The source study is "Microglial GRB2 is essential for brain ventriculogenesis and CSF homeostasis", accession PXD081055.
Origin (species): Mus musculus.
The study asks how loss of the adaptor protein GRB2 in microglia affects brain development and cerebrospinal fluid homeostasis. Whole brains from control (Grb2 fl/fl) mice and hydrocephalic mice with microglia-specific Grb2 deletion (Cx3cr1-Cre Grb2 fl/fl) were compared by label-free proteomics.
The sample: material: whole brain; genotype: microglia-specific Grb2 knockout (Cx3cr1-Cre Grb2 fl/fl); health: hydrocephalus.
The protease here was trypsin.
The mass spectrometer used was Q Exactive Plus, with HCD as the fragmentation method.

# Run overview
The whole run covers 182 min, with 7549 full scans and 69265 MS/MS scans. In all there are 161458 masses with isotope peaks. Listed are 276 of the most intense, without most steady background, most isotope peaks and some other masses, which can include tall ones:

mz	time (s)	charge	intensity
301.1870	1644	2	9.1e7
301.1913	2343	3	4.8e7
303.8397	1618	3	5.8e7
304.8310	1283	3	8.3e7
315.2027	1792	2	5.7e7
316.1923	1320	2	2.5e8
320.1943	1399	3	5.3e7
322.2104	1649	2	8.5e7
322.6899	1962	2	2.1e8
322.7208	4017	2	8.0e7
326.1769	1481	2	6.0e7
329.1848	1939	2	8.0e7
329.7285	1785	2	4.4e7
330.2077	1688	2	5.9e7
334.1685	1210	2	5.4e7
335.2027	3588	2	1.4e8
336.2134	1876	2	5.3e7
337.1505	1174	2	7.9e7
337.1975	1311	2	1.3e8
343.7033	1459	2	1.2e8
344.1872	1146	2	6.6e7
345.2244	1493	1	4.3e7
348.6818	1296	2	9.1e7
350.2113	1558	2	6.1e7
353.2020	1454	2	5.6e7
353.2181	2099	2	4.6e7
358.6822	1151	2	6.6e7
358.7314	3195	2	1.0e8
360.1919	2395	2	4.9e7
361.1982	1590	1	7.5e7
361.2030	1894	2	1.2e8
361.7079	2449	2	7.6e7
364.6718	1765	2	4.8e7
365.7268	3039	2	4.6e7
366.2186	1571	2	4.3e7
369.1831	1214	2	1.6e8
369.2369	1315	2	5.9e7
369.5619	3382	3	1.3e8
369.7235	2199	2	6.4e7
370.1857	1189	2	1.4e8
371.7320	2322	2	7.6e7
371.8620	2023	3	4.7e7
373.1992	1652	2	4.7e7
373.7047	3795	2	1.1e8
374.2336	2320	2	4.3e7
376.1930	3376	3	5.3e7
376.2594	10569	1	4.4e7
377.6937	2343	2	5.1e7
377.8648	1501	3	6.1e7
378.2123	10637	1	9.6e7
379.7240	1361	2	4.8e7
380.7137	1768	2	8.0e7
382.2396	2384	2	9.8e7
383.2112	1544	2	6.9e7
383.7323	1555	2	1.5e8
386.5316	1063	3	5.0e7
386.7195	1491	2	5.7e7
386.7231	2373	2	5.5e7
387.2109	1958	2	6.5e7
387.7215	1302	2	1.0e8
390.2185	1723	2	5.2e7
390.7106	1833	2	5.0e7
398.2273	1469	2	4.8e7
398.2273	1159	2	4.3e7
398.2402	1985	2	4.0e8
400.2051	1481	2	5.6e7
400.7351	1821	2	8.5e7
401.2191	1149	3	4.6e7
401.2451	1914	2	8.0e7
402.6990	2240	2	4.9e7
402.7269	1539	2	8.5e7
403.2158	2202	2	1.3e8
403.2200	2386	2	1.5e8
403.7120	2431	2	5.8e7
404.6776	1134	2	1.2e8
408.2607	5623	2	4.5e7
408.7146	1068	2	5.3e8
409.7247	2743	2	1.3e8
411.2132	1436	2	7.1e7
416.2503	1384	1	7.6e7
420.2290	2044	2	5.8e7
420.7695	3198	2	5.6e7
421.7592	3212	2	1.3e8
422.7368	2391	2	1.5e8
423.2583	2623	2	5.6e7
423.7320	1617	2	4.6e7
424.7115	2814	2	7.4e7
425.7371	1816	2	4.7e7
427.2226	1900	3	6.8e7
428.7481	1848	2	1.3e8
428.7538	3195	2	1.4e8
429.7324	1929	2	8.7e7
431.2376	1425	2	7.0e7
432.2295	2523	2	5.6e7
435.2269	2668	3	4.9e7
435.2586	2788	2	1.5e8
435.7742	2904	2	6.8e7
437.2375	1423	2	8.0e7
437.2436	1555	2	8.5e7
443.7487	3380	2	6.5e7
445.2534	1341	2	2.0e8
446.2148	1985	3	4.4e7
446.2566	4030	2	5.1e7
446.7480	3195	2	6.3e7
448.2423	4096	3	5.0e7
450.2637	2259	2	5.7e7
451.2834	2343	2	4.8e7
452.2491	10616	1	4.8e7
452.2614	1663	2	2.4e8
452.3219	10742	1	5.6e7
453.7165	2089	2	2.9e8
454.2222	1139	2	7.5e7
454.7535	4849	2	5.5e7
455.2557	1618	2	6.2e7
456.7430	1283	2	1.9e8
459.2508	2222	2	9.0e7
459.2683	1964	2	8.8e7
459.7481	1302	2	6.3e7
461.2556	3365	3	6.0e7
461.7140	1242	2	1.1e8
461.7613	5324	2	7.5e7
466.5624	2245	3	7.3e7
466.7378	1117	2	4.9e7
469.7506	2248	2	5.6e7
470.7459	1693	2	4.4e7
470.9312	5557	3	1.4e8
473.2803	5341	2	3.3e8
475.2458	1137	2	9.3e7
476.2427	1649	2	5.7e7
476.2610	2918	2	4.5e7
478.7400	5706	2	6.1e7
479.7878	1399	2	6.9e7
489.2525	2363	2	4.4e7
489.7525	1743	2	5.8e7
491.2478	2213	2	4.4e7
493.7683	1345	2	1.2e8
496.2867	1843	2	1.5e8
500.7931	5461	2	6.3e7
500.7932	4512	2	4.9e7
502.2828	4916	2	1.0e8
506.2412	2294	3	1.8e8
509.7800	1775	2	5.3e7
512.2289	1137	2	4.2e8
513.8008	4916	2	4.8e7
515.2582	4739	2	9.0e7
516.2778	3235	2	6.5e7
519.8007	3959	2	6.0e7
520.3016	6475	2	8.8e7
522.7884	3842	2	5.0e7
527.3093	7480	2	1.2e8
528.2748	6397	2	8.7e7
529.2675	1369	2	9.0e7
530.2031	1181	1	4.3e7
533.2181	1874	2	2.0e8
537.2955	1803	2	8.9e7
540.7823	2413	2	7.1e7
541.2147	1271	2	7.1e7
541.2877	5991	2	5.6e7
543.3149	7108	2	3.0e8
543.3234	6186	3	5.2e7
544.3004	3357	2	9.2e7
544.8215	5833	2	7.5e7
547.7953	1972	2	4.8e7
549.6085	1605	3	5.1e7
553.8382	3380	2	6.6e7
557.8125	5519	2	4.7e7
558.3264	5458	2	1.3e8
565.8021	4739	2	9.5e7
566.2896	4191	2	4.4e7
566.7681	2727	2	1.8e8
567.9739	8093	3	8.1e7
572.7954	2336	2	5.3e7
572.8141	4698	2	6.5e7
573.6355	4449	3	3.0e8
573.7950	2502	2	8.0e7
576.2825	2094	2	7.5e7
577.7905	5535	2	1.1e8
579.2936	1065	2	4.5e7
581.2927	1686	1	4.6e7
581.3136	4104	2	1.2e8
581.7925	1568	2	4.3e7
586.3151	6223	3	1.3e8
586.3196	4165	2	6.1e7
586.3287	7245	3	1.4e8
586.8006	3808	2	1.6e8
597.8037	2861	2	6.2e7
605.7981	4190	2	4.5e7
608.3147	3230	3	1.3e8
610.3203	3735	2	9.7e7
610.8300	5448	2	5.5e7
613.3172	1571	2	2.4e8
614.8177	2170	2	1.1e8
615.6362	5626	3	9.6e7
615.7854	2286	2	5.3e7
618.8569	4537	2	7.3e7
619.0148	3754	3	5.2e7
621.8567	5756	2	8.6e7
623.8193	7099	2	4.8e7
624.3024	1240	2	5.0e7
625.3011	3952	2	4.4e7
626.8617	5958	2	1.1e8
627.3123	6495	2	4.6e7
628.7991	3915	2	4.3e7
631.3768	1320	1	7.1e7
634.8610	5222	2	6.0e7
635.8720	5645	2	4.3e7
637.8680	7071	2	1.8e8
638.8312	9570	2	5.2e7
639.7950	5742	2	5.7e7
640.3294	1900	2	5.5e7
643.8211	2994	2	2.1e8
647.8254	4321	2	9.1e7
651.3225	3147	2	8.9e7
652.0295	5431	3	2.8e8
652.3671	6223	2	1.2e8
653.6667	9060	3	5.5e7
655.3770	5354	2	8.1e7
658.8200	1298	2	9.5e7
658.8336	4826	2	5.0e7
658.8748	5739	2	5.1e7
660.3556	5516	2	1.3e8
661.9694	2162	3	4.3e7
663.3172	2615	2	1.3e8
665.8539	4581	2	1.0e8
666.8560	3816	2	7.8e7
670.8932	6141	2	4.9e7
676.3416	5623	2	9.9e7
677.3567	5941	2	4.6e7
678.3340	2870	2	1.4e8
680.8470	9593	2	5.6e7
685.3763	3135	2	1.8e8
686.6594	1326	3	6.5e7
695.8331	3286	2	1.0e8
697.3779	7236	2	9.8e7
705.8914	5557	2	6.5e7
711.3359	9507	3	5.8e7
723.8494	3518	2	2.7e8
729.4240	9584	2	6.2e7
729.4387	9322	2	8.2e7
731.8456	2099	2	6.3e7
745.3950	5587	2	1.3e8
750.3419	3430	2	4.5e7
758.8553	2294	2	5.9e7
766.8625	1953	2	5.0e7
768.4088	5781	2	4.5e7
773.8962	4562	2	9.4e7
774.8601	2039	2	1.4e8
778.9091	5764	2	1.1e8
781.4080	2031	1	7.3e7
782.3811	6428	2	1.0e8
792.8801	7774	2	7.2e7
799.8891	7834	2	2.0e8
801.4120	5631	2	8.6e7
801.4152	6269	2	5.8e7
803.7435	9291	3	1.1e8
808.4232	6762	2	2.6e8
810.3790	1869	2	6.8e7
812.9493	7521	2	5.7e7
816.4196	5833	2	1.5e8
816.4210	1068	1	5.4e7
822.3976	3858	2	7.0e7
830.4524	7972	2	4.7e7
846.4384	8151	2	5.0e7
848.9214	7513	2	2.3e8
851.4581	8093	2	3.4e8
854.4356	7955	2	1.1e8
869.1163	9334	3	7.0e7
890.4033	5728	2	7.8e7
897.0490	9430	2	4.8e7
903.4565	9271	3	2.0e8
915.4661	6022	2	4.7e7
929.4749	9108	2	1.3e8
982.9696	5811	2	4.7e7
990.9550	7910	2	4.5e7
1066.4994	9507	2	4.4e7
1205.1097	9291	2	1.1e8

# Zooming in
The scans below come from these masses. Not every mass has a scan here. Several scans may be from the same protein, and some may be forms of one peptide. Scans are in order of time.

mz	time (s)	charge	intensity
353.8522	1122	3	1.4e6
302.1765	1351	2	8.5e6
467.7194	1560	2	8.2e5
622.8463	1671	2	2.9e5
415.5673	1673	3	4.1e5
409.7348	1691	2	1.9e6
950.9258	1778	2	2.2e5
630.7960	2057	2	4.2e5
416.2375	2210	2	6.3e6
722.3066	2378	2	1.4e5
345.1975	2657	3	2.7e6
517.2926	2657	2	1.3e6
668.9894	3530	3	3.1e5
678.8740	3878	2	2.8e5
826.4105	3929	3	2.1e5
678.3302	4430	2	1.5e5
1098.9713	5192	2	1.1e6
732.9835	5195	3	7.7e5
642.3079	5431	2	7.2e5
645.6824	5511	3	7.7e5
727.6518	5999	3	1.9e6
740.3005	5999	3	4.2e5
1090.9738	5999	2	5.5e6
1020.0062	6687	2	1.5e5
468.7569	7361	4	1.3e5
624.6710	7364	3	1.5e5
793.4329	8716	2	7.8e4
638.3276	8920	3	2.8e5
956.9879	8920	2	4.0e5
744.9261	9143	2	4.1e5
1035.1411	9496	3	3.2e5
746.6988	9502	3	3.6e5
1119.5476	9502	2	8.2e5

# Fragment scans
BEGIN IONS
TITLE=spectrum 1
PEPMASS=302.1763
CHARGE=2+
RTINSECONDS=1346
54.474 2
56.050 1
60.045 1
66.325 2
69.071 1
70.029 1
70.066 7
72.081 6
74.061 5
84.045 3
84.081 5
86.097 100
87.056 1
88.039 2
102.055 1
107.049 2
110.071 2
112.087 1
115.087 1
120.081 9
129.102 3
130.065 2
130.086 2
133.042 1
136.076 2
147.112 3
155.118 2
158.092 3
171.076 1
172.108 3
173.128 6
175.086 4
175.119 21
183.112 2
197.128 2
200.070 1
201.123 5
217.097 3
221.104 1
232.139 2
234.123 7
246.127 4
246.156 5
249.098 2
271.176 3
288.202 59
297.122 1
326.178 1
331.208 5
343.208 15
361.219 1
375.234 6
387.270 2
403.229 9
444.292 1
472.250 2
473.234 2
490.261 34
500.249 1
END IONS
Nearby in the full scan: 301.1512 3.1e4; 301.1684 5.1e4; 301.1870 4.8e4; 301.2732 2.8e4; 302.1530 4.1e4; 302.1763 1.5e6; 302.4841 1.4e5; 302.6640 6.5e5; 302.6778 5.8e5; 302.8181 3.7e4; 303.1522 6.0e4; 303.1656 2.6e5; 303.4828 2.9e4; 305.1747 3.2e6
Putative peptide: no reliable match

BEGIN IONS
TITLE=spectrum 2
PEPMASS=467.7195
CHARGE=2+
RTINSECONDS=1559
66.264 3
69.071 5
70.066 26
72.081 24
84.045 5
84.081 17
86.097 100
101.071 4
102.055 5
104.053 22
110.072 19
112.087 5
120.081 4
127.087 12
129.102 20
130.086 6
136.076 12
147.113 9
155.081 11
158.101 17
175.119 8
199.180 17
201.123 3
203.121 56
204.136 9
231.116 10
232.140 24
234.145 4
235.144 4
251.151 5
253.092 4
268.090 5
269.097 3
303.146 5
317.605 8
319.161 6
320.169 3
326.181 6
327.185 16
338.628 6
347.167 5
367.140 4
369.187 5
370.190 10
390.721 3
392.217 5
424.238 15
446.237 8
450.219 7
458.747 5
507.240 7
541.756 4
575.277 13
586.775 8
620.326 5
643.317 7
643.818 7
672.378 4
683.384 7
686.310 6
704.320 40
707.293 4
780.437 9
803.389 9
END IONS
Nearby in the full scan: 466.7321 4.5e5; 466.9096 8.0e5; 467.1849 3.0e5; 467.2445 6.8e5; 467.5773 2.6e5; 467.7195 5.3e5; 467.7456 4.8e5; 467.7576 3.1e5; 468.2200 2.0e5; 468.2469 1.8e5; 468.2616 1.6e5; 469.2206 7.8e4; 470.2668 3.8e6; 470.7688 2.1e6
Putative peptide: MVEEVDGR - 99%
From: Receptor-type tyrosine-protein phosphatase delta (Ptprd, Q64487)
Interpreted peaks: 72.08 [V immonium]; 84.05 [E-H2O immonium]; 102.06 [E immonium]; 104.05 [M immonium]; 112.09 [R-NH3 immonium]; 175.12 [y1]; 203.12 [a2]; 231.12 [b2]; 232.14 [y2]; 347.17 [y3]; 446.24 [y4]; 575.28 [y5]; 686.31 [y6-H2O]; 704.32 [y6]; 803.39 [y7]

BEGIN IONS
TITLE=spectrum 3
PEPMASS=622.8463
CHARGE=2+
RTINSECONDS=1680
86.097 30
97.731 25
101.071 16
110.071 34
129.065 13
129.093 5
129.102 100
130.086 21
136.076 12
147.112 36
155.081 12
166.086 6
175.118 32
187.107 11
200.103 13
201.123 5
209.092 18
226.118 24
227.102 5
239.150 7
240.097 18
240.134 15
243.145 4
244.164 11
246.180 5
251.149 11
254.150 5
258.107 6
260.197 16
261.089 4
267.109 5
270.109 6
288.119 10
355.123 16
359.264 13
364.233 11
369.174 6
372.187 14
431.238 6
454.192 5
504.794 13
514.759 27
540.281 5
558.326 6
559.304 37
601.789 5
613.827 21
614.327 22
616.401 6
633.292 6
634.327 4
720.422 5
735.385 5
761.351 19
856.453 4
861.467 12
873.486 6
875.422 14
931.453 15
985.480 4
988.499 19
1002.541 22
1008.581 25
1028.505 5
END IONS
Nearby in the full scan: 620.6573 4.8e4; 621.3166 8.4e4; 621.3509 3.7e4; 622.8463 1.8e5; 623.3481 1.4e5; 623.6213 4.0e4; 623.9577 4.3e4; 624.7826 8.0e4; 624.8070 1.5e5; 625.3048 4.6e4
Putative peptide: NKEQEGTVVLK - 99%
From: Intersectin-1 (Itsn1, Q9Z0R4)
Interpreted peaks: 86.10 [L/I immonium]; 101.07 [Q immonium]; 129.10 [y1-H2O]; 130.09 [y1-NH3]; 147.11 [y1]; 226.12 [b2-NH3]; 243.15 [b2]; 260.20 [y2]; 270.11 [internal EGT-H2O]; 288.12 [internal EGT]; 359.26 [y3]; 372.19 [b3]; 614.33 [p-NH3++]; 616.40 [y6]; 1002.54 [y9]

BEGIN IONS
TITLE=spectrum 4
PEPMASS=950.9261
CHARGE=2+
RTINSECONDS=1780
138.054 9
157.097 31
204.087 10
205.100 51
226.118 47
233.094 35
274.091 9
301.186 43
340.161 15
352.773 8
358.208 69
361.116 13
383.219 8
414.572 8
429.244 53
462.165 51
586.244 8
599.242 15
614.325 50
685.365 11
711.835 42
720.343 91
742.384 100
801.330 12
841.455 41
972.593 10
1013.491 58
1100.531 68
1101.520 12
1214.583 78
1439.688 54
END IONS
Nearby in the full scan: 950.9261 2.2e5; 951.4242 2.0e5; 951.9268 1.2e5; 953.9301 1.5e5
Putative peptide: TMGGDPQNSGDVGAGQAGPGK - 99%
From: Capping protein inhibiting regulator of actin like (Cracdl, E9Q3M9)
Interpreted peaks: 157.10 [internal VG]; 205.10 [a2]; 226.12 [internal PQ]; 233.09 [b2]; 301.19 [y3]; 340.16 [internal PQN]; 358.21 [y4]; 361.12 [internal MGGD]; 429.24 [y5]; 462.17 [b5]; 599.24 [internal PQNSGD]; 614.33 [y7]; 685.37 [y8]; 711.84 [y16-NH3++]; 720.34 [y16++]; 742.38 [y9]; 801.33 [b8]; 841.46 [y10]; 1013.49 [y12]; 1100.53 [y13]; 1214.58 [y14]; 1439.69 [y16]

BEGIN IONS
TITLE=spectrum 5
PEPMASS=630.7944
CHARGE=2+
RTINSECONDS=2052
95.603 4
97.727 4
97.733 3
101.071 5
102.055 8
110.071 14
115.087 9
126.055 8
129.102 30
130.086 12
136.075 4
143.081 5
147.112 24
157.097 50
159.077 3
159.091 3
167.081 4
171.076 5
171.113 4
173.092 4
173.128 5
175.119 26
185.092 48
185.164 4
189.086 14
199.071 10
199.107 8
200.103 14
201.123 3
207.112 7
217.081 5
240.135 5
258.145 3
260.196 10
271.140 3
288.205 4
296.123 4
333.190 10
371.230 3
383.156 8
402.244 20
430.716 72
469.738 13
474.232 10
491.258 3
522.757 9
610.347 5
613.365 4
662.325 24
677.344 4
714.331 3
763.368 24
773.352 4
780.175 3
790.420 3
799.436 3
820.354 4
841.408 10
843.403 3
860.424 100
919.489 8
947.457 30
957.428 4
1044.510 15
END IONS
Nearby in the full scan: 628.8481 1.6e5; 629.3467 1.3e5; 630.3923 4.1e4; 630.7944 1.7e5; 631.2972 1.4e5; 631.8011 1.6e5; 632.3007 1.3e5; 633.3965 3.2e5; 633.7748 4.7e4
Putative peptide: ESPSPTGNSAWK - 99%
From: Capping protein inhibiting regulator of actin like (Cracdl, E9Q3M9)
Interpreted peaks: 102.06 [a1]; 129.10 [y1-H2O]; 130.09 [y1-NH3]; 147.11 [y1]; 157.10 [internal SP-CO]; 159.08 [internal TG]; 159.09 [W immonium]; 167.08 [internal SP-H2O]; 171.11 [internal PT-CO]; 185.09 [internal SP]; 189.09 [a2]; 199.07 [b2-H2O]; 199.11 [internal PT]; 217.08 [b2]; 296.12 [b3-H2O]; 333.19 [y2]; 383.16 [b4-H2O]; 430.72 [y8++]; 474.23 [y9++]; 491.26 [y4]; 522.76 [y10++]; 662.33 [y6]; 763.37 [y7]; 843.40 [y8-NH3]; 860.42 [y8]; 947.46 [y9]; 1044.51 [y10]

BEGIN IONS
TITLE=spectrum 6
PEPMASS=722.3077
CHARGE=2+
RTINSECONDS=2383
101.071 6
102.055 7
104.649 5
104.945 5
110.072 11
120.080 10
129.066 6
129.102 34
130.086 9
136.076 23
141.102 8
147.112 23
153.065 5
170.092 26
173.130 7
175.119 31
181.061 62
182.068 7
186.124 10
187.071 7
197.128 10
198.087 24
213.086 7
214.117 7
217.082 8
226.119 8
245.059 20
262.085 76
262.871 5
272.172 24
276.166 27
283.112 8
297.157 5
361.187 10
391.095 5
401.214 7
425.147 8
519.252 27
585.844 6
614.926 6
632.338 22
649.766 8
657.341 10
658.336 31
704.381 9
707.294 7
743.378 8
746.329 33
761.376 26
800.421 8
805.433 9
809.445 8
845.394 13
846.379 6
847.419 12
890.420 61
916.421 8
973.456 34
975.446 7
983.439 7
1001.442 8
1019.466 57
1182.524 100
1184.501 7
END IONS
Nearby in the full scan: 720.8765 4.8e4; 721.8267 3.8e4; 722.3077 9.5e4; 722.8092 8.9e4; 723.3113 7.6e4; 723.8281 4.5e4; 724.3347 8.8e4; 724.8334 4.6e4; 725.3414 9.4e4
Putative peptide: NM(ox)YEEEINETR - 99%
From: Lamin-B1 (Lmnb1, P14733)
Interpreted peaks: 102.06 [E immonium]; 136.08 [Y immonium]; 175.12 [y1]; 198.09 [b2-CH4SO]; 245.06 [b2-NH3]; 262.09 [b2]; 276.17 [y2]; 425.15 [b3]; 519.25 [y4]; 632.34 [y5]; 761.38 [y6]; 890.42 [y7]; 1001.44 [y8-H2O]; 1019.47 [y8]; 1182.52 [y9]

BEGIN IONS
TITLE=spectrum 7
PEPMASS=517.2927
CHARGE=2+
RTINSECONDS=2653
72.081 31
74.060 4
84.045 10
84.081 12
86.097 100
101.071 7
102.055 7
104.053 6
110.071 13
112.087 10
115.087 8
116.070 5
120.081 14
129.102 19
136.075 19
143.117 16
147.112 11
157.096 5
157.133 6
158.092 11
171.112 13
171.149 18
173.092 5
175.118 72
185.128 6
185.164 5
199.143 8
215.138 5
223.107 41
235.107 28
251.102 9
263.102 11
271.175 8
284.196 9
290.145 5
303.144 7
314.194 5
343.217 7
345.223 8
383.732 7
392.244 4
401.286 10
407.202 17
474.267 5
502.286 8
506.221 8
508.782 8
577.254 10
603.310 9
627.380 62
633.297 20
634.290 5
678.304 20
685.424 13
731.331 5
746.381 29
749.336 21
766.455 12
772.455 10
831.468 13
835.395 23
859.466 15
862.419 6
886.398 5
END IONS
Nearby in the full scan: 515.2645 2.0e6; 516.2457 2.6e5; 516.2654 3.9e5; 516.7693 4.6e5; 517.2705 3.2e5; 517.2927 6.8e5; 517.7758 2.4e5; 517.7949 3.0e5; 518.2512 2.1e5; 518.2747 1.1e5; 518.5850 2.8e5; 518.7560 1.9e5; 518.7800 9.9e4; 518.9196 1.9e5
Putative peptide: SYRPELIR - 99%
From: D-aminoacyl-tRNA deacylase 1 (Dtd1, Q9DD18)
Interpreted peaks: 84.05 [E-H2O immonium]; 86.10 [L/I immonium]; 102.06 [E immonium]; 112.09 [R-NH3 immonium]; 136.08 [Y immonium]; 158.09 [y1-NH3]; 175.12 [y1]; 223.11 [a2]; 251.10 [b2]; 271.18 [y2-NH3]; 314.19 [y5++]; 383.73 [y6-NH3++]; 392.24 [y6++]; 401.29 [y3]; 407.20 [b3]; 508.78 [p-NH3++]; 627.38 [y5]; 633.30 [b5]; 746.38 [b6]; 766.46 [y6-NH3]; 831.47 [a7]; 859.47 [b7]

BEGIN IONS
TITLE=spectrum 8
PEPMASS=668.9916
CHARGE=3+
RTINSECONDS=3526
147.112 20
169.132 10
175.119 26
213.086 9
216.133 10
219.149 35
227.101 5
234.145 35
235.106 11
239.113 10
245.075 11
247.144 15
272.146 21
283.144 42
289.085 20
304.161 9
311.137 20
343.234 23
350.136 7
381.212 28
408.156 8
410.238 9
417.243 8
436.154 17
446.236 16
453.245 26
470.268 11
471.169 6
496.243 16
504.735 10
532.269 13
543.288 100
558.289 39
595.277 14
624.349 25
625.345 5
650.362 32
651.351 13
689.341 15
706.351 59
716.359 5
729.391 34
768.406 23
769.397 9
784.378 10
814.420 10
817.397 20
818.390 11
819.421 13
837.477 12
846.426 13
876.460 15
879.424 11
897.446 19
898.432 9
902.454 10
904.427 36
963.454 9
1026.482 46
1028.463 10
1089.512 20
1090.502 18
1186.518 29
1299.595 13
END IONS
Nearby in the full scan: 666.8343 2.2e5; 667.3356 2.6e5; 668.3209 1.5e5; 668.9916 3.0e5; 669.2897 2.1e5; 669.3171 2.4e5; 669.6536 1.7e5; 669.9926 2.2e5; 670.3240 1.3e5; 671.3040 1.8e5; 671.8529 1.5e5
Putative peptide: KGESGVPEEDTGLYPSSPR - 99%
From: LysM and putative peptidoglycan-binding domain-containing protein 1 (Lysmd1, Q9D0E3)
Interpreted peaks: 175.12 [y1]; 272.15 [y5++]; 446.24 [y4]; 471.17 [internal PEED]; 543.29 [y5]; 558.29 [b6]; 706.35 [y6]; 784.38 [b8]; 819.42 [y7]; 876.46 [y8]; 1028.46 [b10]; 1186.52 [b12]; 1299.60 [b13]
Probable co-eluting peptide: FYEEVHDLER (2+), giving 304.16 [y2]; 311.14 [b2]; 417.24 [y3]; 532.27 [y4]; 897.45 [y7]; 1026.48 [y8]

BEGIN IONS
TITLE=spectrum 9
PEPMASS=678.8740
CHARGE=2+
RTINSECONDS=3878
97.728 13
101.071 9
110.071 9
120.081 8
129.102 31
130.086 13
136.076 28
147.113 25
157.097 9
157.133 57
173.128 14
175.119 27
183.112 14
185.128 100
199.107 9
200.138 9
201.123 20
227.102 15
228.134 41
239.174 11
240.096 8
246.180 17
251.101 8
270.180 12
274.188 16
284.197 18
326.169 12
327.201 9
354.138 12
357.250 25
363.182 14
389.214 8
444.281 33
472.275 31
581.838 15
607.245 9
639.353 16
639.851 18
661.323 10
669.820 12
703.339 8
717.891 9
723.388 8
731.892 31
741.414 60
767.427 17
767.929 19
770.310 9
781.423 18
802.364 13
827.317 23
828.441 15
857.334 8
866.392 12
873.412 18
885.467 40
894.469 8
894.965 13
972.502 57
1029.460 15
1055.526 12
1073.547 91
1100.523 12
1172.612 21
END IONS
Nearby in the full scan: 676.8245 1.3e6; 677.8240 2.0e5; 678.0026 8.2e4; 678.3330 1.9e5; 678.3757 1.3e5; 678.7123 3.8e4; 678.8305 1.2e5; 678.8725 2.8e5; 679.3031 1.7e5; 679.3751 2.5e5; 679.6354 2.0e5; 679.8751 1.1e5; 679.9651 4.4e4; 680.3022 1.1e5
Putative peptide: ALVTSGSPAESPLK - 99%
From: Capping protein inhibiting regulator of actin like (Cracdl, E9Q3M9)
Interpreted peaks: 129.10 [y1-H2O]; 130.09 [y1-NH3]; 147.11 [y1]; 157.13 [a2]; 173.13 [internal VT-CO]; 183.11 [internal VT-H2O]; 185.13 [b2]; 201.12 [internal VT]; 284.20 [b3]; 357.25 [y3]; 444.28 [y4]; 472.28 [b5]; 741.41 [y7]; 828.44 [y8]; 885.47 [y9]; 972.50 [y10]; 1073.55 [y11]; 1172.61 [y12]

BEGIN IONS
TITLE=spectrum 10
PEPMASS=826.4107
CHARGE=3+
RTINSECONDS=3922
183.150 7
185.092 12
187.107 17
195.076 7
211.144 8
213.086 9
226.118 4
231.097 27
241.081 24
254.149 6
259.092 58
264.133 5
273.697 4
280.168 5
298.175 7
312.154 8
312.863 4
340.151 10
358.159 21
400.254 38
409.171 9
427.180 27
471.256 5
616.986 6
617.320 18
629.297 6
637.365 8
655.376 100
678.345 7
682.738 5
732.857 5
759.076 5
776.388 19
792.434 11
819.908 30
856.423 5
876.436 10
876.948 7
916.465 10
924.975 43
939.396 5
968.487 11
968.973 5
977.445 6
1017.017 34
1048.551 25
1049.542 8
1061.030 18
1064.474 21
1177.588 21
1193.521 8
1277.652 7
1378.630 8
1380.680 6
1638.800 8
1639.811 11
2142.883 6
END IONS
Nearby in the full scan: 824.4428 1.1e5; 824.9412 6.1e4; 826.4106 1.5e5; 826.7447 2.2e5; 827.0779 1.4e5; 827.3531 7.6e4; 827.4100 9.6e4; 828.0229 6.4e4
Putative peptide: EEVSPSPLSSSTVEGAQHPPAAATK - 99%
From: Synergin gamma (Synrg, Q5SV85)
Interpreted peaks: 183.15 [internal PL-CO]; 185.09 [internal SP]; 187.11 [y4-NH3++]; 211.14 [internal PL]; 231.10 [a2]; 241.08 [b2-H2O]; 259.09 [b2]; 298.18 [internal SPL]; 340.15 [b3-H2O]; 358.16 [b3]; 427.18 [b4-H2O]; 637.37 [y7-H2O]; 655.38 [y7]; 776.39 [y16++]; 792.43 [y8]; 819.91 [y17++]; 876.44 [y18++]; 916.47 [y19-NH3++]; 924.98 [y19++]; 968.49 [y20++]; 1017.02 [y21++]; 1048.55 [y11]; 1177.59 [y12]; 1638.80 [y17]; 1639.81 [y17 13C]
Probable co-eluting peptide: QDHPSSMGVYGQESGGFSGPGENR (3+), giving 629.30 [y6]; 939.40 [b9]; 977.45 [y10]; 1064.47 [y11]; 1193.52 [y12]

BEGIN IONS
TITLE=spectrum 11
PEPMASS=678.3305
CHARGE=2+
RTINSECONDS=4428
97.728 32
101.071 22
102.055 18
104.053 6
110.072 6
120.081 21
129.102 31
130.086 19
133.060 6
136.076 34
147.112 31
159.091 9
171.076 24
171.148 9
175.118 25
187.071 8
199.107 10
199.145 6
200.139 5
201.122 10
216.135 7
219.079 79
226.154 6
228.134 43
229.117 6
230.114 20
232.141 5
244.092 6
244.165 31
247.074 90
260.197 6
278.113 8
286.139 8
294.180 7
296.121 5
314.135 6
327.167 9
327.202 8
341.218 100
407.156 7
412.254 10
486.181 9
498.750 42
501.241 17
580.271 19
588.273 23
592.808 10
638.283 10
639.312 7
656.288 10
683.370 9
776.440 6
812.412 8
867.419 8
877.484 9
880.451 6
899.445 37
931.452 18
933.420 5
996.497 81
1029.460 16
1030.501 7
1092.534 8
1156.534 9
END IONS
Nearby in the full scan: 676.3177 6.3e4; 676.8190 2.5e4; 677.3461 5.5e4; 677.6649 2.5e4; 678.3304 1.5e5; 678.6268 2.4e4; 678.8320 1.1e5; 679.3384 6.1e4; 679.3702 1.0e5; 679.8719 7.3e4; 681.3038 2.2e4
Putative peptide: DMLPSEGDVAPPK - 99%
From: Capping protein inhibiting regulator of actin like (Cracdl, E9Q3M9)
Interpreted peaks: 102.06 [E immonium]; 104.05 [M immonium]; 129.10 [y1-H2O]; 130.09 [y1-NH3]; 147.11 [y1]; 187.07 [internal EG]; 219.08 [a2]; 226.15 [y2-H2O]; 244.17 [y2]; 247.07 [b2]; 286.14 [internal DVA]; 296.12 [internal PSE-H2O]; 314.14 [internal PSE]; 341.22 [y3]; 412.25 [y4]; 486.18 [internal PSEGD]; 498.75 [y10++]; 683.37 [y7]; 812.41 [y8]; 899.45 [y9]; 996.50 [y10]

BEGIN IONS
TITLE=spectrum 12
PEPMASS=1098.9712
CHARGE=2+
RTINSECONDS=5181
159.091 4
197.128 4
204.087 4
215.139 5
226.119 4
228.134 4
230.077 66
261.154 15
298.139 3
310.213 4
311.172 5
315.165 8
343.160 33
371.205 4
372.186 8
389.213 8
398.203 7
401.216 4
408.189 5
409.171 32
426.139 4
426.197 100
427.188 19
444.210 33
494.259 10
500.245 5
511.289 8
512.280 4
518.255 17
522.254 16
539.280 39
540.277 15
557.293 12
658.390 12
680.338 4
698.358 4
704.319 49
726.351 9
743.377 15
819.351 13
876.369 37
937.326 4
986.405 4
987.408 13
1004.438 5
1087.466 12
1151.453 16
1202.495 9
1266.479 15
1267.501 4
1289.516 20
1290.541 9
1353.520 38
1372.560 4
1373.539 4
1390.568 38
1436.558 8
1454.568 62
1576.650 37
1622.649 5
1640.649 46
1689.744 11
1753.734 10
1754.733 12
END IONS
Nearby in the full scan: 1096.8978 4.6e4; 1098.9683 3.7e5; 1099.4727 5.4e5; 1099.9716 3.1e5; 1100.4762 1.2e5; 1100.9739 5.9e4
Putative peptide: DNLTLWTSDM(ox)QGDGEEQNK - 99%
From: 14-3-3 protein epsilon (Ywhae, P62259)
Interpreted peaks: 159.09 [W immonium]; 197.13 [internal LT-H2O]; 215.14 [internal LT]; 228.13 [internal NL]; 230.08 [b2]; 261.15 [y2]; 315.17 [a3]; 343.16 [b3]; 371.21 [y3-H2O]; 372.19 [y3-NH3]; 389.21 [y3]; 401.22 [internal TLW]; 426.20 [b4-H2O]; 444.21 [b4]; 500.25 [y4-H2O]; 518.26 [y4]; 539.28 [b5-H2O]; 557.29 [b5]; 704.32 [y6]; 726.35 [b6-NH3]; 743.38 [b6]; 819.35 [y7]; 876.37 [y8]; 986.41 [y9-H2O]; 987.41 [y9-NH3]; 1004.44 [y9]; 1087.47 [y10-CH4SO]; 1151.45 [y10]; 1202.50 [y11-CH4SO]; 1266.48 [y11]; 1289.52 [y12-CH4SO]; 1353.52 [y12]; 1390.57 [y13-CH4SO]; 1436.56 [y13-H2O]; 1454.57 [y13]; 1576.65 [y14-CH4SO]; 1622.65 [y14-H2O]; 1640.65 [y14]; 1753.73 [y15]; 1754.73 [y15 13C]

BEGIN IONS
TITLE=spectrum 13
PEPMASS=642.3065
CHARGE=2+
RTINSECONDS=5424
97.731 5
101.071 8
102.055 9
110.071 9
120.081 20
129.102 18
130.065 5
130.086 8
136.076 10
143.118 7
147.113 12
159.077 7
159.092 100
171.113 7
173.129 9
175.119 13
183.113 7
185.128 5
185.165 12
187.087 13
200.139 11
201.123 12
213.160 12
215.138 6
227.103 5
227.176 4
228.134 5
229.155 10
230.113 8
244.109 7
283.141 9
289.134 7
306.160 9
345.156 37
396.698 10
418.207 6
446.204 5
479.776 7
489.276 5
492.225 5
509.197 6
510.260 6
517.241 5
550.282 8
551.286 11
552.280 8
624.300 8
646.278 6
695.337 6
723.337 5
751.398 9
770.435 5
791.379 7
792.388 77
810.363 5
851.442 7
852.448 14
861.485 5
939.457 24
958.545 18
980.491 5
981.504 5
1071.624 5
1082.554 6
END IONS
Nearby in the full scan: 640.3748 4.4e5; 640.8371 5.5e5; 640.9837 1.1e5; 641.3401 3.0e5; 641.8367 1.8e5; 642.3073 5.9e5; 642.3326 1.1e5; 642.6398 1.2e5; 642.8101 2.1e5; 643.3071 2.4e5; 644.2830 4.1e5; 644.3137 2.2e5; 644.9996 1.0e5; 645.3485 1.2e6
Putative peptide: TGWFPANYAEK - 99%
From: Intersectin-1 (Itsn1, Q9Z0R4)
Interpreted peaks: 102.06 [E immonium]; 120.08 [F immonium]; 129.10 [y1-H2O]; 130.09 [y1-NH3]; 136.08 [Y immonium]; 147.11 [y1]; 159.08 [b2]; 159.09 [W immonium]; 244.11 [internal GW]; 283.14 [internal PAN]; 345.16 [b3]; 396.70 [y7++]; 446.20 [internal PANY]; 492.23 [b4]; 510.26 [y4]; 517.24 [internal PANYA]; 624.30 [y5]; 695.34 [y6]; 792.39 [y7]; 939.46 [y8]

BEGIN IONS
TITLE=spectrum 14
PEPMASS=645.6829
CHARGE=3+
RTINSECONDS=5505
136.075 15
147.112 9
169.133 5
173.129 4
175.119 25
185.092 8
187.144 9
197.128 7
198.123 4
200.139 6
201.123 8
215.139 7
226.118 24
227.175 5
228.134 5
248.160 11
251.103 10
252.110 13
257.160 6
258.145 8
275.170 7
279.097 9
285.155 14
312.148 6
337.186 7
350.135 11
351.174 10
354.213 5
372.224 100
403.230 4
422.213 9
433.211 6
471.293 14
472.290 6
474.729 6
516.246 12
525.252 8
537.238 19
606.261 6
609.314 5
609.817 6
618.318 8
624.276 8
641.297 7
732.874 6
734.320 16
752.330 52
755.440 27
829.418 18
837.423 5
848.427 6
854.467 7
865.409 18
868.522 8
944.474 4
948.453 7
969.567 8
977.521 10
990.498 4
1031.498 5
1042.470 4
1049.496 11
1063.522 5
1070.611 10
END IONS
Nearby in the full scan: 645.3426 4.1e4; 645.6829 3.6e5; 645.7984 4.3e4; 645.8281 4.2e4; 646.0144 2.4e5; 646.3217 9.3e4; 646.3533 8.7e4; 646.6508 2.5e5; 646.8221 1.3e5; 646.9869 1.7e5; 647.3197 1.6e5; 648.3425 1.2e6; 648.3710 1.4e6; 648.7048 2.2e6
Putative peptide: HNVADSQITTIGNLVPQK - 99%
From: Receptor-type tyrosine-protein phosphatase delta (Ptprd, Q64487)
Interpreted peaks: 147.11 [y1]; 169.13 [internal VP-CO]; 187.14 [internal IT-CO]; 197.13 [internal VP]; 198.12 [internal PQ-CO]; 200.14 [internal NL-CO]; 215.14 [internal IT]; 226.12 [internal PQ]; 228.13 [internal NL]; 252.11 [b2]; 257.16 [y2-H2O]; 258.15 [y2-NH3]; 275.17 [y2]; 285.16 [internal NVA]; 351.17 [b3]; 354.21 [y3-H2O]; 372.22 [y3]; 422.21 [b4]; 433.21 [b8++]; 471.29 [y4]; 474.73 [b9-H2O++]; 525.25 [b10-H2O++]; 537.24 [b5]; 606.26 [b6-H2O]; 624.28 [b6]; 732.87 [b14++]; 734.32 [b7-H2O]; 752.33 [b7]; 755.44 [y7]; 837.42 [a8]; 865.41 [b8]; 868.52 [y8]; 948.45 [b9-H2O]; 969.57 [y9]; 1049.50 [b10-H2O]; 1070.61 [y10]

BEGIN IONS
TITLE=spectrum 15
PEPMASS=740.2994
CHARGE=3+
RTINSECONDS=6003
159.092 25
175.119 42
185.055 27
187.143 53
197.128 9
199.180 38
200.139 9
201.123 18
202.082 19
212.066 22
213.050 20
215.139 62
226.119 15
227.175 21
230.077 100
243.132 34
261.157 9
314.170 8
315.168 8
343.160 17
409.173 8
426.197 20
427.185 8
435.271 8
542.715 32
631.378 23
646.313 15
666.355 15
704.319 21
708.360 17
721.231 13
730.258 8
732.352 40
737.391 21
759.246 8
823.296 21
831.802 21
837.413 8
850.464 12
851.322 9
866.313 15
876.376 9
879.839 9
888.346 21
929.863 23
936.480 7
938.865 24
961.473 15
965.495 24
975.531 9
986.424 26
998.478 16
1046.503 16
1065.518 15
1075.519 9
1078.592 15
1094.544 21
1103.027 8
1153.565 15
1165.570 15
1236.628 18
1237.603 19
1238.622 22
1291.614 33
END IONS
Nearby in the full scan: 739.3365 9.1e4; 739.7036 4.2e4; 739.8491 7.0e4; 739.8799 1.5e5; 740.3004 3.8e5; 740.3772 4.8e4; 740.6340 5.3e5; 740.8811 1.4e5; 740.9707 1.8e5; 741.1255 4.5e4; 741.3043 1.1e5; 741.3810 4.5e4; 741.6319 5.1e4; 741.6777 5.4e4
Putative peptide: DNLTLWTSDMQGDGEEQNK, carrying a calcium ion in place of two protons (+37.947 Da) at an undetermined site - 40%; or another sequence or form - 60%
From: 14-3-3 protein epsilon (Ywhae, P62259), if the peptide is right
Interpreted peaks: 159.09 [W immonium]; 202.08 [a2]; 212.07 [b2-H2O]; 213.05 [b2-NH3]; 230.08 [b2]; 261.16 [y2]; 315.17 [a3]; 343.16 [b3]; 426.20 [b4-H2O]; 427.19 [b4-NH3]; 704.32 [y6]; 823.30 [y14-NH3++]; 831.80 [y14++]; 876.38 [y8]; 879.84 [y15-NH3++]; 888.35 [y15++]; 929.86 [y16-H2O++]; 938.87 [y16++]; 986.42 [y9-H2O]

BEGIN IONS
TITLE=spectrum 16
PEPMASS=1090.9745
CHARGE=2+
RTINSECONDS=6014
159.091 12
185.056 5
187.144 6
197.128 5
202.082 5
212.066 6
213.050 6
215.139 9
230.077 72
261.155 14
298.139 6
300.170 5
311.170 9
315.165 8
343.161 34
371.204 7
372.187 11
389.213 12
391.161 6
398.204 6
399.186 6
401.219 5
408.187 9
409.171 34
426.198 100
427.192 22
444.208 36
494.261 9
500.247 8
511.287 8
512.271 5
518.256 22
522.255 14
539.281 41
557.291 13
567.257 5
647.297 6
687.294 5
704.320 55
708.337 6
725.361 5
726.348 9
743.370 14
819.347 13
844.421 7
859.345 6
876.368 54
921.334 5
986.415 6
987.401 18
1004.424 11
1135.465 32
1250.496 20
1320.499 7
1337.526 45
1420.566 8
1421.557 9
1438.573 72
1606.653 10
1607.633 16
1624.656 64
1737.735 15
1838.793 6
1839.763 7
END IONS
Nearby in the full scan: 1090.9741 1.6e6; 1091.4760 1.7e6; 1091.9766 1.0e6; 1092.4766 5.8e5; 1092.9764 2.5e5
Compared with scan 12, this peptide measures about 15.99 Da lighter. The peaks in common include scan 12's b6, y2, y3, y4, y6, y7, y8 and y9. Shifted by that mass: scan 12's y10 to 1135.47, y11 to 1250.50, y12 to 1337.53, y13 to 1438.57, y14 to 1624.66.
Putative peptide: DNLTLWTSDMQGDGEEQNK - 99%
From: 14-3-3 protein epsilon (Ywhae, P62259)
Interpreted peaks: 159.09 [W immonium]; 187.14 [internal LT-CO]; 197.13 [internal LT-H2O]; 202.08 [a2]; 212.07 [b2-H2O]; 213.05 [b2-NH3]; 215.14 [internal LT]; 230.08 [b2]; 261.16 [y2]; 300.17 [internal LW]; 315.17 [a3]; 343.16 [b3]; 371.20 [y3-H2O]; 372.19 [y3-NH3]; 389.21 [y3]; 401.22 [internal TLW]; 426.20 [b4-H2O]; 444.21 [b4]; 500.25 [y4-H2O]; 518.26 [y4]; 539.28 [b5-H2O]; 557.29 [b5]; 647.30 [y5]; 687.29 [y6-NH3]; 704.32 [y6]; 725.36 [b6-H2O]; 726.35 [b6-NH3]; 743.37 [b6]; 819.35 [y7]; 844.42 [b7]; 859.35 [y8-NH3]; 876.37 [y8]; 986.42 [y9-H2O]; 987.40 [y9-NH3]; 1004.42 [y9]; 1135.47 [y10]; 1250.50 [y11]; 1320.50 [y12-NH3]; 1337.53 [y12]; 1420.57 [y13-H2O]; 1421.56 [y13-NH3]; 1438.57 [y13]; 1606.65 [y14-H2O]; 1607.63 [y14-NH3]; 1624.66 [y14]; 1737.74 [y15]; 1838.79 [y16]

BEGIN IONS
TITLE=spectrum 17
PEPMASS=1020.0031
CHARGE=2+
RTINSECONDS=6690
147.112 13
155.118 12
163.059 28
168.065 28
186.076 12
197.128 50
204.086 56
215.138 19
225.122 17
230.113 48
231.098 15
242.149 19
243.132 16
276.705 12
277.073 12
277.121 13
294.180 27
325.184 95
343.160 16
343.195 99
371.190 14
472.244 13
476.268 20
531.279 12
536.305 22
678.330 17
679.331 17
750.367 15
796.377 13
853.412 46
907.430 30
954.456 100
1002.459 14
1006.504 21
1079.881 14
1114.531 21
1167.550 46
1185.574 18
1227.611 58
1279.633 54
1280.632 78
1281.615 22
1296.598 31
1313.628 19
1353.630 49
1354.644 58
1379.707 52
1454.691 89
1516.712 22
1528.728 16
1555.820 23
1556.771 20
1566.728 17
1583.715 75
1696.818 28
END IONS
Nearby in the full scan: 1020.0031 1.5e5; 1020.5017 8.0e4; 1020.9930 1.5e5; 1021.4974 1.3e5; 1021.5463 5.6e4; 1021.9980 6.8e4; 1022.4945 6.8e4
Putative peptide: LTQIETGENVTGMELEFK - 99%
From: Receptor-type tyrosine-protein phosphatase delta (Ptprd, Q64487)
Interpreted peaks: 147.11 [y1]; 197.13 [b2-H2O]; 215.14 [b2]; 225.12 [internal IE-H2O]; 230.11 [internal TQ]; 231.10 [internal ET]; 242.15 [internal QI]; 243.13 [internal IE]; 294.18 [y2]; 325.18 [b3-H2O]; 343.16 [internal ENV]; 343.20 [b3]; 371.19 [internal QIE]; 536.31 [y4]; 853.41 [y7]; 954.46 [y8]; 1296.60 [y11]; 1353.63 [y12]; 1354.64 [y12 13C]; 1454.69 [y13]; 1583.72 [y14]; 1696.82 [y15]
Probable co-eluting peptide: ISTATNAVSSVVSAASDTVEK (2+), giving 476.27 [y4]; 678.33 [y6]; 907.43 [y9]; 1006.50 [y10]; 1279.63 [y13]

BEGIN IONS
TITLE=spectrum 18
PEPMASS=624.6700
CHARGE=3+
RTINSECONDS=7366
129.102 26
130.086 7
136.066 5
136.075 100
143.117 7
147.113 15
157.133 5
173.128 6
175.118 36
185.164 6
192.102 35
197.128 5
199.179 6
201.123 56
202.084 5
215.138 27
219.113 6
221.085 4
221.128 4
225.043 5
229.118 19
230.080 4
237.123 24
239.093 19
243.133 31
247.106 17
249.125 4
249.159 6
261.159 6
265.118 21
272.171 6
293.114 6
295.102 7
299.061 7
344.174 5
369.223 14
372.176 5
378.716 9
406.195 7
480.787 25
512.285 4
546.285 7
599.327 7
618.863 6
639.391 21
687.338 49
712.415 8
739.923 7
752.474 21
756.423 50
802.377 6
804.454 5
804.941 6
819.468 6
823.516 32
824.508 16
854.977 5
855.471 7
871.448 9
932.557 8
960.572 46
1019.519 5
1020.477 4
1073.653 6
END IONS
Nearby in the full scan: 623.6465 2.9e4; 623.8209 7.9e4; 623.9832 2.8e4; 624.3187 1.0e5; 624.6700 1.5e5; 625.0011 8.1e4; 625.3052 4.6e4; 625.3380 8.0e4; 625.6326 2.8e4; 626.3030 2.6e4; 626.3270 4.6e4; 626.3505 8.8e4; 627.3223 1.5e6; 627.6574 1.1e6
Putative peptide: YTELEYIHALTLLHR - 99%
From: Exocyst complex component 4 (Exoc4, O35382)
Interpreted peaks: 136.08 [Y immonium]; 175.12 [y1]; 237.12 [a2]; 247.11 [b2-H2O]; 261.16 [y4-NH3++]; 265.12 [b2]; 372.18 [internal ELE]; 406.20 [internal LEY]; 480.79 [y8++]; 618.86 [y10++]; 639.39 [y5]; 739.92 [y12++]; 752.47 [y6]; 804.45 [y13++]; 823.52 [y7]; 854.98 [y14++]; 855.47 [y14++ 13C]; 960.57 [y8]; 1073.65 [y9]

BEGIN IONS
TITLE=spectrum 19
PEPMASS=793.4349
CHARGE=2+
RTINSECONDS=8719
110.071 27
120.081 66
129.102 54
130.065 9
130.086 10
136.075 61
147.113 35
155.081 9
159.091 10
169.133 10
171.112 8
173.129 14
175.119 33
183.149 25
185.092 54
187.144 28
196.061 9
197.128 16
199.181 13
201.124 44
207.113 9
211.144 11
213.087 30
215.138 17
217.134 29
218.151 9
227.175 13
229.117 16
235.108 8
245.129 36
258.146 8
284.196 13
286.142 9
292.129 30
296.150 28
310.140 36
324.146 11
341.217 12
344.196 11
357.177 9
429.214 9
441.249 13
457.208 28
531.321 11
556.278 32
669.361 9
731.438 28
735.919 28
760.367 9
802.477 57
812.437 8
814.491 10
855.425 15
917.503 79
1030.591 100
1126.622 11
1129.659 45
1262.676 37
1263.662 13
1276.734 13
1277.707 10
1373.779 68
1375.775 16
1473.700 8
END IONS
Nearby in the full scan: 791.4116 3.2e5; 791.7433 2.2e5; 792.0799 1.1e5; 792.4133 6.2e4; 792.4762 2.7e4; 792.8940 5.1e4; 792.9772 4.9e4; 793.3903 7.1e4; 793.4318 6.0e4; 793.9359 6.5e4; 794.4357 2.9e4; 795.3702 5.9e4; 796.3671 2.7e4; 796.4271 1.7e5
Putative peptide: DPPFVLDASLGVISR - 99%
From: Phosphatidylinositol-3,5-bisphosphate 3-phosphatase MTMR2 (Mtmr2, Q9Z2D1)
Interpreted peaks: 120.08 [F immonium]; 171.11 [internal LG]; 173.13 [internal SL-CO]; 175.12 [y1]; 185.09 [a2]; 201.12 [internal SL]; 213.09 [b2]; 217.13 [internal PF-CO]; 229.12 [internal LD]; 245.13 [internal PF]; 258.15 [internal SLG]; 292.13 [b3-H2O]; 310.14 [b3]; 344.20 [internal PFV]; 429.21 [a4]; 441.25 [internal PPFV]; 457.21 [b4]; 531.32 [y5]; 556.28 [b5]; 669.36 [b6]; 731.44 [y7]; 735.92 [y14++]; 802.48 [y8]; 855.43 [b8]; 917.50 [y9]; 1030.59 [y10]; 1129.66 [y11]; 1276.73 [y12]; 1373.78 [y13]

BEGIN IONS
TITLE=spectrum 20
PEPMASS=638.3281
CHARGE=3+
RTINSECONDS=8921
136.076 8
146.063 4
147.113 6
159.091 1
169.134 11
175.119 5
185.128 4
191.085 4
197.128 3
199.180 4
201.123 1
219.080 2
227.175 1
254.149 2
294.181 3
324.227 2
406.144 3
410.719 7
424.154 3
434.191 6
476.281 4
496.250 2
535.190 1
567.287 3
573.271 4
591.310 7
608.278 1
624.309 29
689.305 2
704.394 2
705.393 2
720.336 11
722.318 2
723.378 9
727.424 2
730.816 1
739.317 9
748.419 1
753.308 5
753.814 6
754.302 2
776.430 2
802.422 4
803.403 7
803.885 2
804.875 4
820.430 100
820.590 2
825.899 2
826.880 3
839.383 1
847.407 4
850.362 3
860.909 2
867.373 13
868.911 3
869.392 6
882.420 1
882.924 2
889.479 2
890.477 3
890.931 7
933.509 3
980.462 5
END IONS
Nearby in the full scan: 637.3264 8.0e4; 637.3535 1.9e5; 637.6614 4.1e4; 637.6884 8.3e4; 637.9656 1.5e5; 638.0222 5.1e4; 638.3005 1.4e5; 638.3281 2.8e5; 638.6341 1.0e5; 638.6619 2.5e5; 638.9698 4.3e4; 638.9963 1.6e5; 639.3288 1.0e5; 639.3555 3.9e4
Putative peptide: LAMQEFM(ox)ILPVGASSFR - 99%
From: Alpha-enolase (Eno1, P17182)
Interpreted peaks: 169.13 [internal PV-CO]; 175.12 [y1]; 185.13 [b2]; 197.13 [internal PV]; 199.18 [internal IL-CO]; 227.18 [internal IL]; 254.15 [internal PVG]; 324.23 [internal ILP]; 406.14 [internal EFM(ox)-H2O]; 410.72 [y8++]; 424.15 [internal EFM(ox)]; 496.25 [y4]; 567.29 [y5]; 573.27 [b5]; 624.31 [y6]; 720.34 [b6]; 723.38 [y7]; 802.42 [y8-H2O]; 803.40 [y8-NH3]; 820.43 [y8]; 839.38 [a7]; 867.37 [b7]; 933.51 [y9]; 980.46 [b8]

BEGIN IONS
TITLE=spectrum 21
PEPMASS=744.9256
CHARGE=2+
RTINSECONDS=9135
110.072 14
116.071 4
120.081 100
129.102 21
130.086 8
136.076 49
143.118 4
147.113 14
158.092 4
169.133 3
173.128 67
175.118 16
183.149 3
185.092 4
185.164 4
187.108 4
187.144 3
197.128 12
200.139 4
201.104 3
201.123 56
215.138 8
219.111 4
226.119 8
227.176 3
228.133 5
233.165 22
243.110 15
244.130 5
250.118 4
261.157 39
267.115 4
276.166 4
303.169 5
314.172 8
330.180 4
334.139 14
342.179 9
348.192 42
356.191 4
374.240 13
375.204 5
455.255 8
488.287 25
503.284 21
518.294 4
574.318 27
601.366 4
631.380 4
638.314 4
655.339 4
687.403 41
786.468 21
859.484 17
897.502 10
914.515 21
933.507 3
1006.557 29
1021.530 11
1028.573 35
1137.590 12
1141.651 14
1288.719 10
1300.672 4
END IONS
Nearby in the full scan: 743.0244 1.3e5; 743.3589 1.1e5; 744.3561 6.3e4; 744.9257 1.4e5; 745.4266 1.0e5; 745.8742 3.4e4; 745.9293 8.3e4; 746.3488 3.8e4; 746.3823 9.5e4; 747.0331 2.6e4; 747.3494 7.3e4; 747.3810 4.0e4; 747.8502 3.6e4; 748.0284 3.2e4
Putative peptide: SIFLNQVLAEINK - 99%
From: Exocyst complex component 4 (Exoc4, O35382)
Interpreted peaks: 120.08 [F immonium]; 129.10 [y1-H2O]; 130.09 [y1-NH3]; 147.11 [y1]; 173.13 [a2]; 200.14 [internal LN-CO]; 201.12 [b2]; 228.13 [internal LN]; 243.11 [internal NQ]; 244.13 [y2-NH3]; 261.16 [y2]; 314.17 [internal LAE]; 330.18 [b3-H2O]; 342.18 [internal NQV]; 348.19 [b3]; 356.19 [internal LNQ]; 374.24 [y3]; 375.20 [internal FLN]; 488.29 [internal IFLN]; 503.28 [y4]; 574.32 [y5]; 687.40 [y6]; 786.47 [y7]; 1028.57 [y9]; 1141.65 [y10]; 1288.72 [y11]

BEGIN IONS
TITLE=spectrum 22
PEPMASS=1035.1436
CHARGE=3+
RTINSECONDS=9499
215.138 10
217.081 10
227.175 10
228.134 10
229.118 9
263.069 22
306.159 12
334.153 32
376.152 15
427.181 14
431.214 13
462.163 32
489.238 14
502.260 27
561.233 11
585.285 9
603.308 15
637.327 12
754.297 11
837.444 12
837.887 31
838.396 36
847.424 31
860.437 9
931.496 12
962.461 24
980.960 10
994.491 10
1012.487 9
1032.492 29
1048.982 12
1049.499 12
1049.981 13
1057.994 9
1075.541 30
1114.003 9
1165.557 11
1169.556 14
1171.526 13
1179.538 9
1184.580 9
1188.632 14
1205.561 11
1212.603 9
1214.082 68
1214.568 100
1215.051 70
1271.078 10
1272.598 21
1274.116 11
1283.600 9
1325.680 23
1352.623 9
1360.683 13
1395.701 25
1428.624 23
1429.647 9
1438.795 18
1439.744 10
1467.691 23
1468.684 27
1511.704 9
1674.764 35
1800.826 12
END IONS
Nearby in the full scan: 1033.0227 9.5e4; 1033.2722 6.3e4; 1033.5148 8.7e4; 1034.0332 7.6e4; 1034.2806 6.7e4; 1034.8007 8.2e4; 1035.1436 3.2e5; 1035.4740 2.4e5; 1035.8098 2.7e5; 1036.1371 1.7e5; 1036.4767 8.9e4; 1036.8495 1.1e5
Putative peptide: LTTDMDPSQQWC(cam)SDLHLLDMLTPTER - 99%
From: Intersectin-1 (Itsn1, Q9Z0R4)
Interpreted peaks: 215.14 [b2]; 431.21 [b4]; 502.26 [y4]; 603.31 [y5]; 847.42 [y7]; 962.46 [y8]; 1048.98 [y17-H2O++]; 1049.50 [y17-NH3++]; 1057.99 [y17++]; 1075.54 [y9]; 1165.56 [y19++]; 1188.63 [y10]; 1205.56 [y20-NH3++]; 1214.08 [y20++]; 1325.68 [y11]; 1438.80 [y12]; 1800.83 [y15]

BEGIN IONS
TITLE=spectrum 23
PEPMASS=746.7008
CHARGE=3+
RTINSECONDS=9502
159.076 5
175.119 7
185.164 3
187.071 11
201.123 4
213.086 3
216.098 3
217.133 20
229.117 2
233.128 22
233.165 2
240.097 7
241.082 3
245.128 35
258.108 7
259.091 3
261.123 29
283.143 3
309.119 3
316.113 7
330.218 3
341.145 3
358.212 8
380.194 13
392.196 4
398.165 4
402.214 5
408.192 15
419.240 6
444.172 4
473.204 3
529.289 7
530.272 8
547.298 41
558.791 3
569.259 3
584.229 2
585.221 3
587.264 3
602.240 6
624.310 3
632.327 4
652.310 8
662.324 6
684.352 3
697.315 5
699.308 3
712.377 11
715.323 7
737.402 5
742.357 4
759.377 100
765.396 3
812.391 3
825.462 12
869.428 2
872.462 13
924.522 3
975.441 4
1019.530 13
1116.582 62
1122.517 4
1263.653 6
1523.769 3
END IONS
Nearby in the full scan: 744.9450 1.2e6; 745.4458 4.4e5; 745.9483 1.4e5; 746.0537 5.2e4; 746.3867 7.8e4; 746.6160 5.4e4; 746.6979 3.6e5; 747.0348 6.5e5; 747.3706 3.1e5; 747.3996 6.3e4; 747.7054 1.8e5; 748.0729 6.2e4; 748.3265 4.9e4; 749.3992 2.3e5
Putative peptide: GEEQSAIPYFPFIPDQPFR - 99%
From: Galectin-related protein (Lgalsl, Q8VED9)
Interpreted peaks: 159.08 [a2]; 175.12 [y1]; 187.07 [b2]; 213.09 [internal PD]; 216.10 [internal QS]; 217.13 [internal FP-CO]; 233.13 [internal PY-CO]; 240.10 [internal EQ-H2O]; 241.08 [internal EE-H2O]; 245.13 [internal FP]; 258.11 [internal EQ]; 259.09 [internal EE]; 261.12 [internal PY]; 316.11 [b3]; 341.15 [internal PDQ]; 358.21 [internal PFI]; 380.19 [y6++]; 392.20 [internal FPF]; 402.21 [y3-NH3]; 408.19 [internal PYF]; 419.24 [y3]; 444.17 [b4]; 529.29 [y4-H2O]; 530.27 [y4-NH3]; 547.30 [y4]; 558.79 [y9++]; 584.23 [b6-H2O]; 585.22 [b6-NH3]; 602.24 [b6]; 632.33 [y10++]; 652.31 [internal PYFPF]; 662.32 [y5]; 697.32 [b7-H2O]; 715.32 [b7]; 742.36 [y6-NH3]; 759.38 [y6]; 765.40 [internal PYFPFI]; 872.46 [y7]; 975.44 [b9]; 1019.53 [y8]; 1116.58 [y9]; 1122.52 [b10]; 1263.65 [y10]; 1523.77 [y12]

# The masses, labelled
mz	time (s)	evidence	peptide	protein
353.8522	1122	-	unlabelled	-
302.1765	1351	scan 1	unlabelled	-
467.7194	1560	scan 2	MVEEVDGR	Ptprd
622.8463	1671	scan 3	NKEQEGTVVLK	Itsn1
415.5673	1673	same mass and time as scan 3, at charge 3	NKEQEGTVVLK	Itsn1
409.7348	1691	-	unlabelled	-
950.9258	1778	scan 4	TMGGDPQNSGDVGAGQAGPGK	Cracdl
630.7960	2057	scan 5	ESPSPTGNSAWK	Cracdl
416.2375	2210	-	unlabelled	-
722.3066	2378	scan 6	NM(ox)YEEEINETR	Lmnb1
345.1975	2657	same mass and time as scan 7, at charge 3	SYRPELIR	Dtd1
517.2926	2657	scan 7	SYRPELIR	Dtd1
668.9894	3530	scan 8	KGESGVPEEDTGLYPSSPR	Lysmd1
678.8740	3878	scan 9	ALVTSGSPAESPLK	Cracdl
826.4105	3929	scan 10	EEVSPSPLSSSTVEGAQHPPAAATK	Synrg
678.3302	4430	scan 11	DMLPSEGDVAPPK	Cracdl
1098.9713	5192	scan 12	DNLTLWTSDM(ox)QGDGEEQNK	Ywhae
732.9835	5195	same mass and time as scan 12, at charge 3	DNLTLWTSDM(ox)QGDGEEQNK	Ywhae
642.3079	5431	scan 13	TGWFPANYAEK	Itsn1
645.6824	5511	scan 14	HNVADSQITTIGNLVPQK	Ptprd
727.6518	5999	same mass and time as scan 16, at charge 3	DNLTLWTSDMQGDGEEQNK	Ywhae
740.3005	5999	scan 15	DNLTLWTSDMQGDGEEQNK + a calcium ion in place of two protons (+37.947 Da) (site open) (only a guess)	Ywhae, if the peptide is right
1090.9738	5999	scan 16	DNLTLWTSDMQGDGEEQNK	Ywhae
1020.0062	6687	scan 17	LTQIETGENVTGMELEFK	Ptprd
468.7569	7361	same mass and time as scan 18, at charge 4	YTELEYIHALTLLHR	Exoc4
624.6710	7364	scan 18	YTELEYIHALTLLHR	Exoc4
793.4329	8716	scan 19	DPPFVLDASLGVISR	Mtmr2
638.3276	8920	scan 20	LAMQEFM(ox)ILPVGASSFR	Eno1
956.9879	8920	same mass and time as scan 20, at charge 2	LAMQEFM(ox)ILPVGASSFR	Eno1
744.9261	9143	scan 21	SIFLNQVLAEINK	Exoc4
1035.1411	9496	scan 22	LTTDMDPSQQWC(cam)SDLHLLDMLTPTER	Itsn1
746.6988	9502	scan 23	GEEQSAIPYFPFIPDQPFR	Lgalsl
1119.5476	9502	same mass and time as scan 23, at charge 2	GEEQSAIPYFPFIPDQPFR	Lgalsl

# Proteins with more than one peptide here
- Scans 2, 14 and 17: 3 peptides of Receptor-type tyrosine-protein phosphatase delta (Ptprd, Q64487). These scans cover residues 469-486, 1059-1066 and 1632-1649 of its 1912 residues.
- Scans 3, 13 and 22: 3 peptides of Intersectin-1 (Itsn1, Q9Z0R4). These scans cover residues 461-471, 786-796 and 1204-1229 of its 1714 residues.
- Scans 4, 5, 9 and 11: 4 peptides of Capping protein inhibiting regulator of actin like (Cracdl, E9Q3M9). These scans cover residues 44-55, 484-496, 724-737 and 846-866 of its 1175 residues.
- Scans 18 and 21: 2 peptides of Exocyst complex component 4 (Exoc4, O35382). These scans cover residues 535-547 and 921-935 of its 975 residues.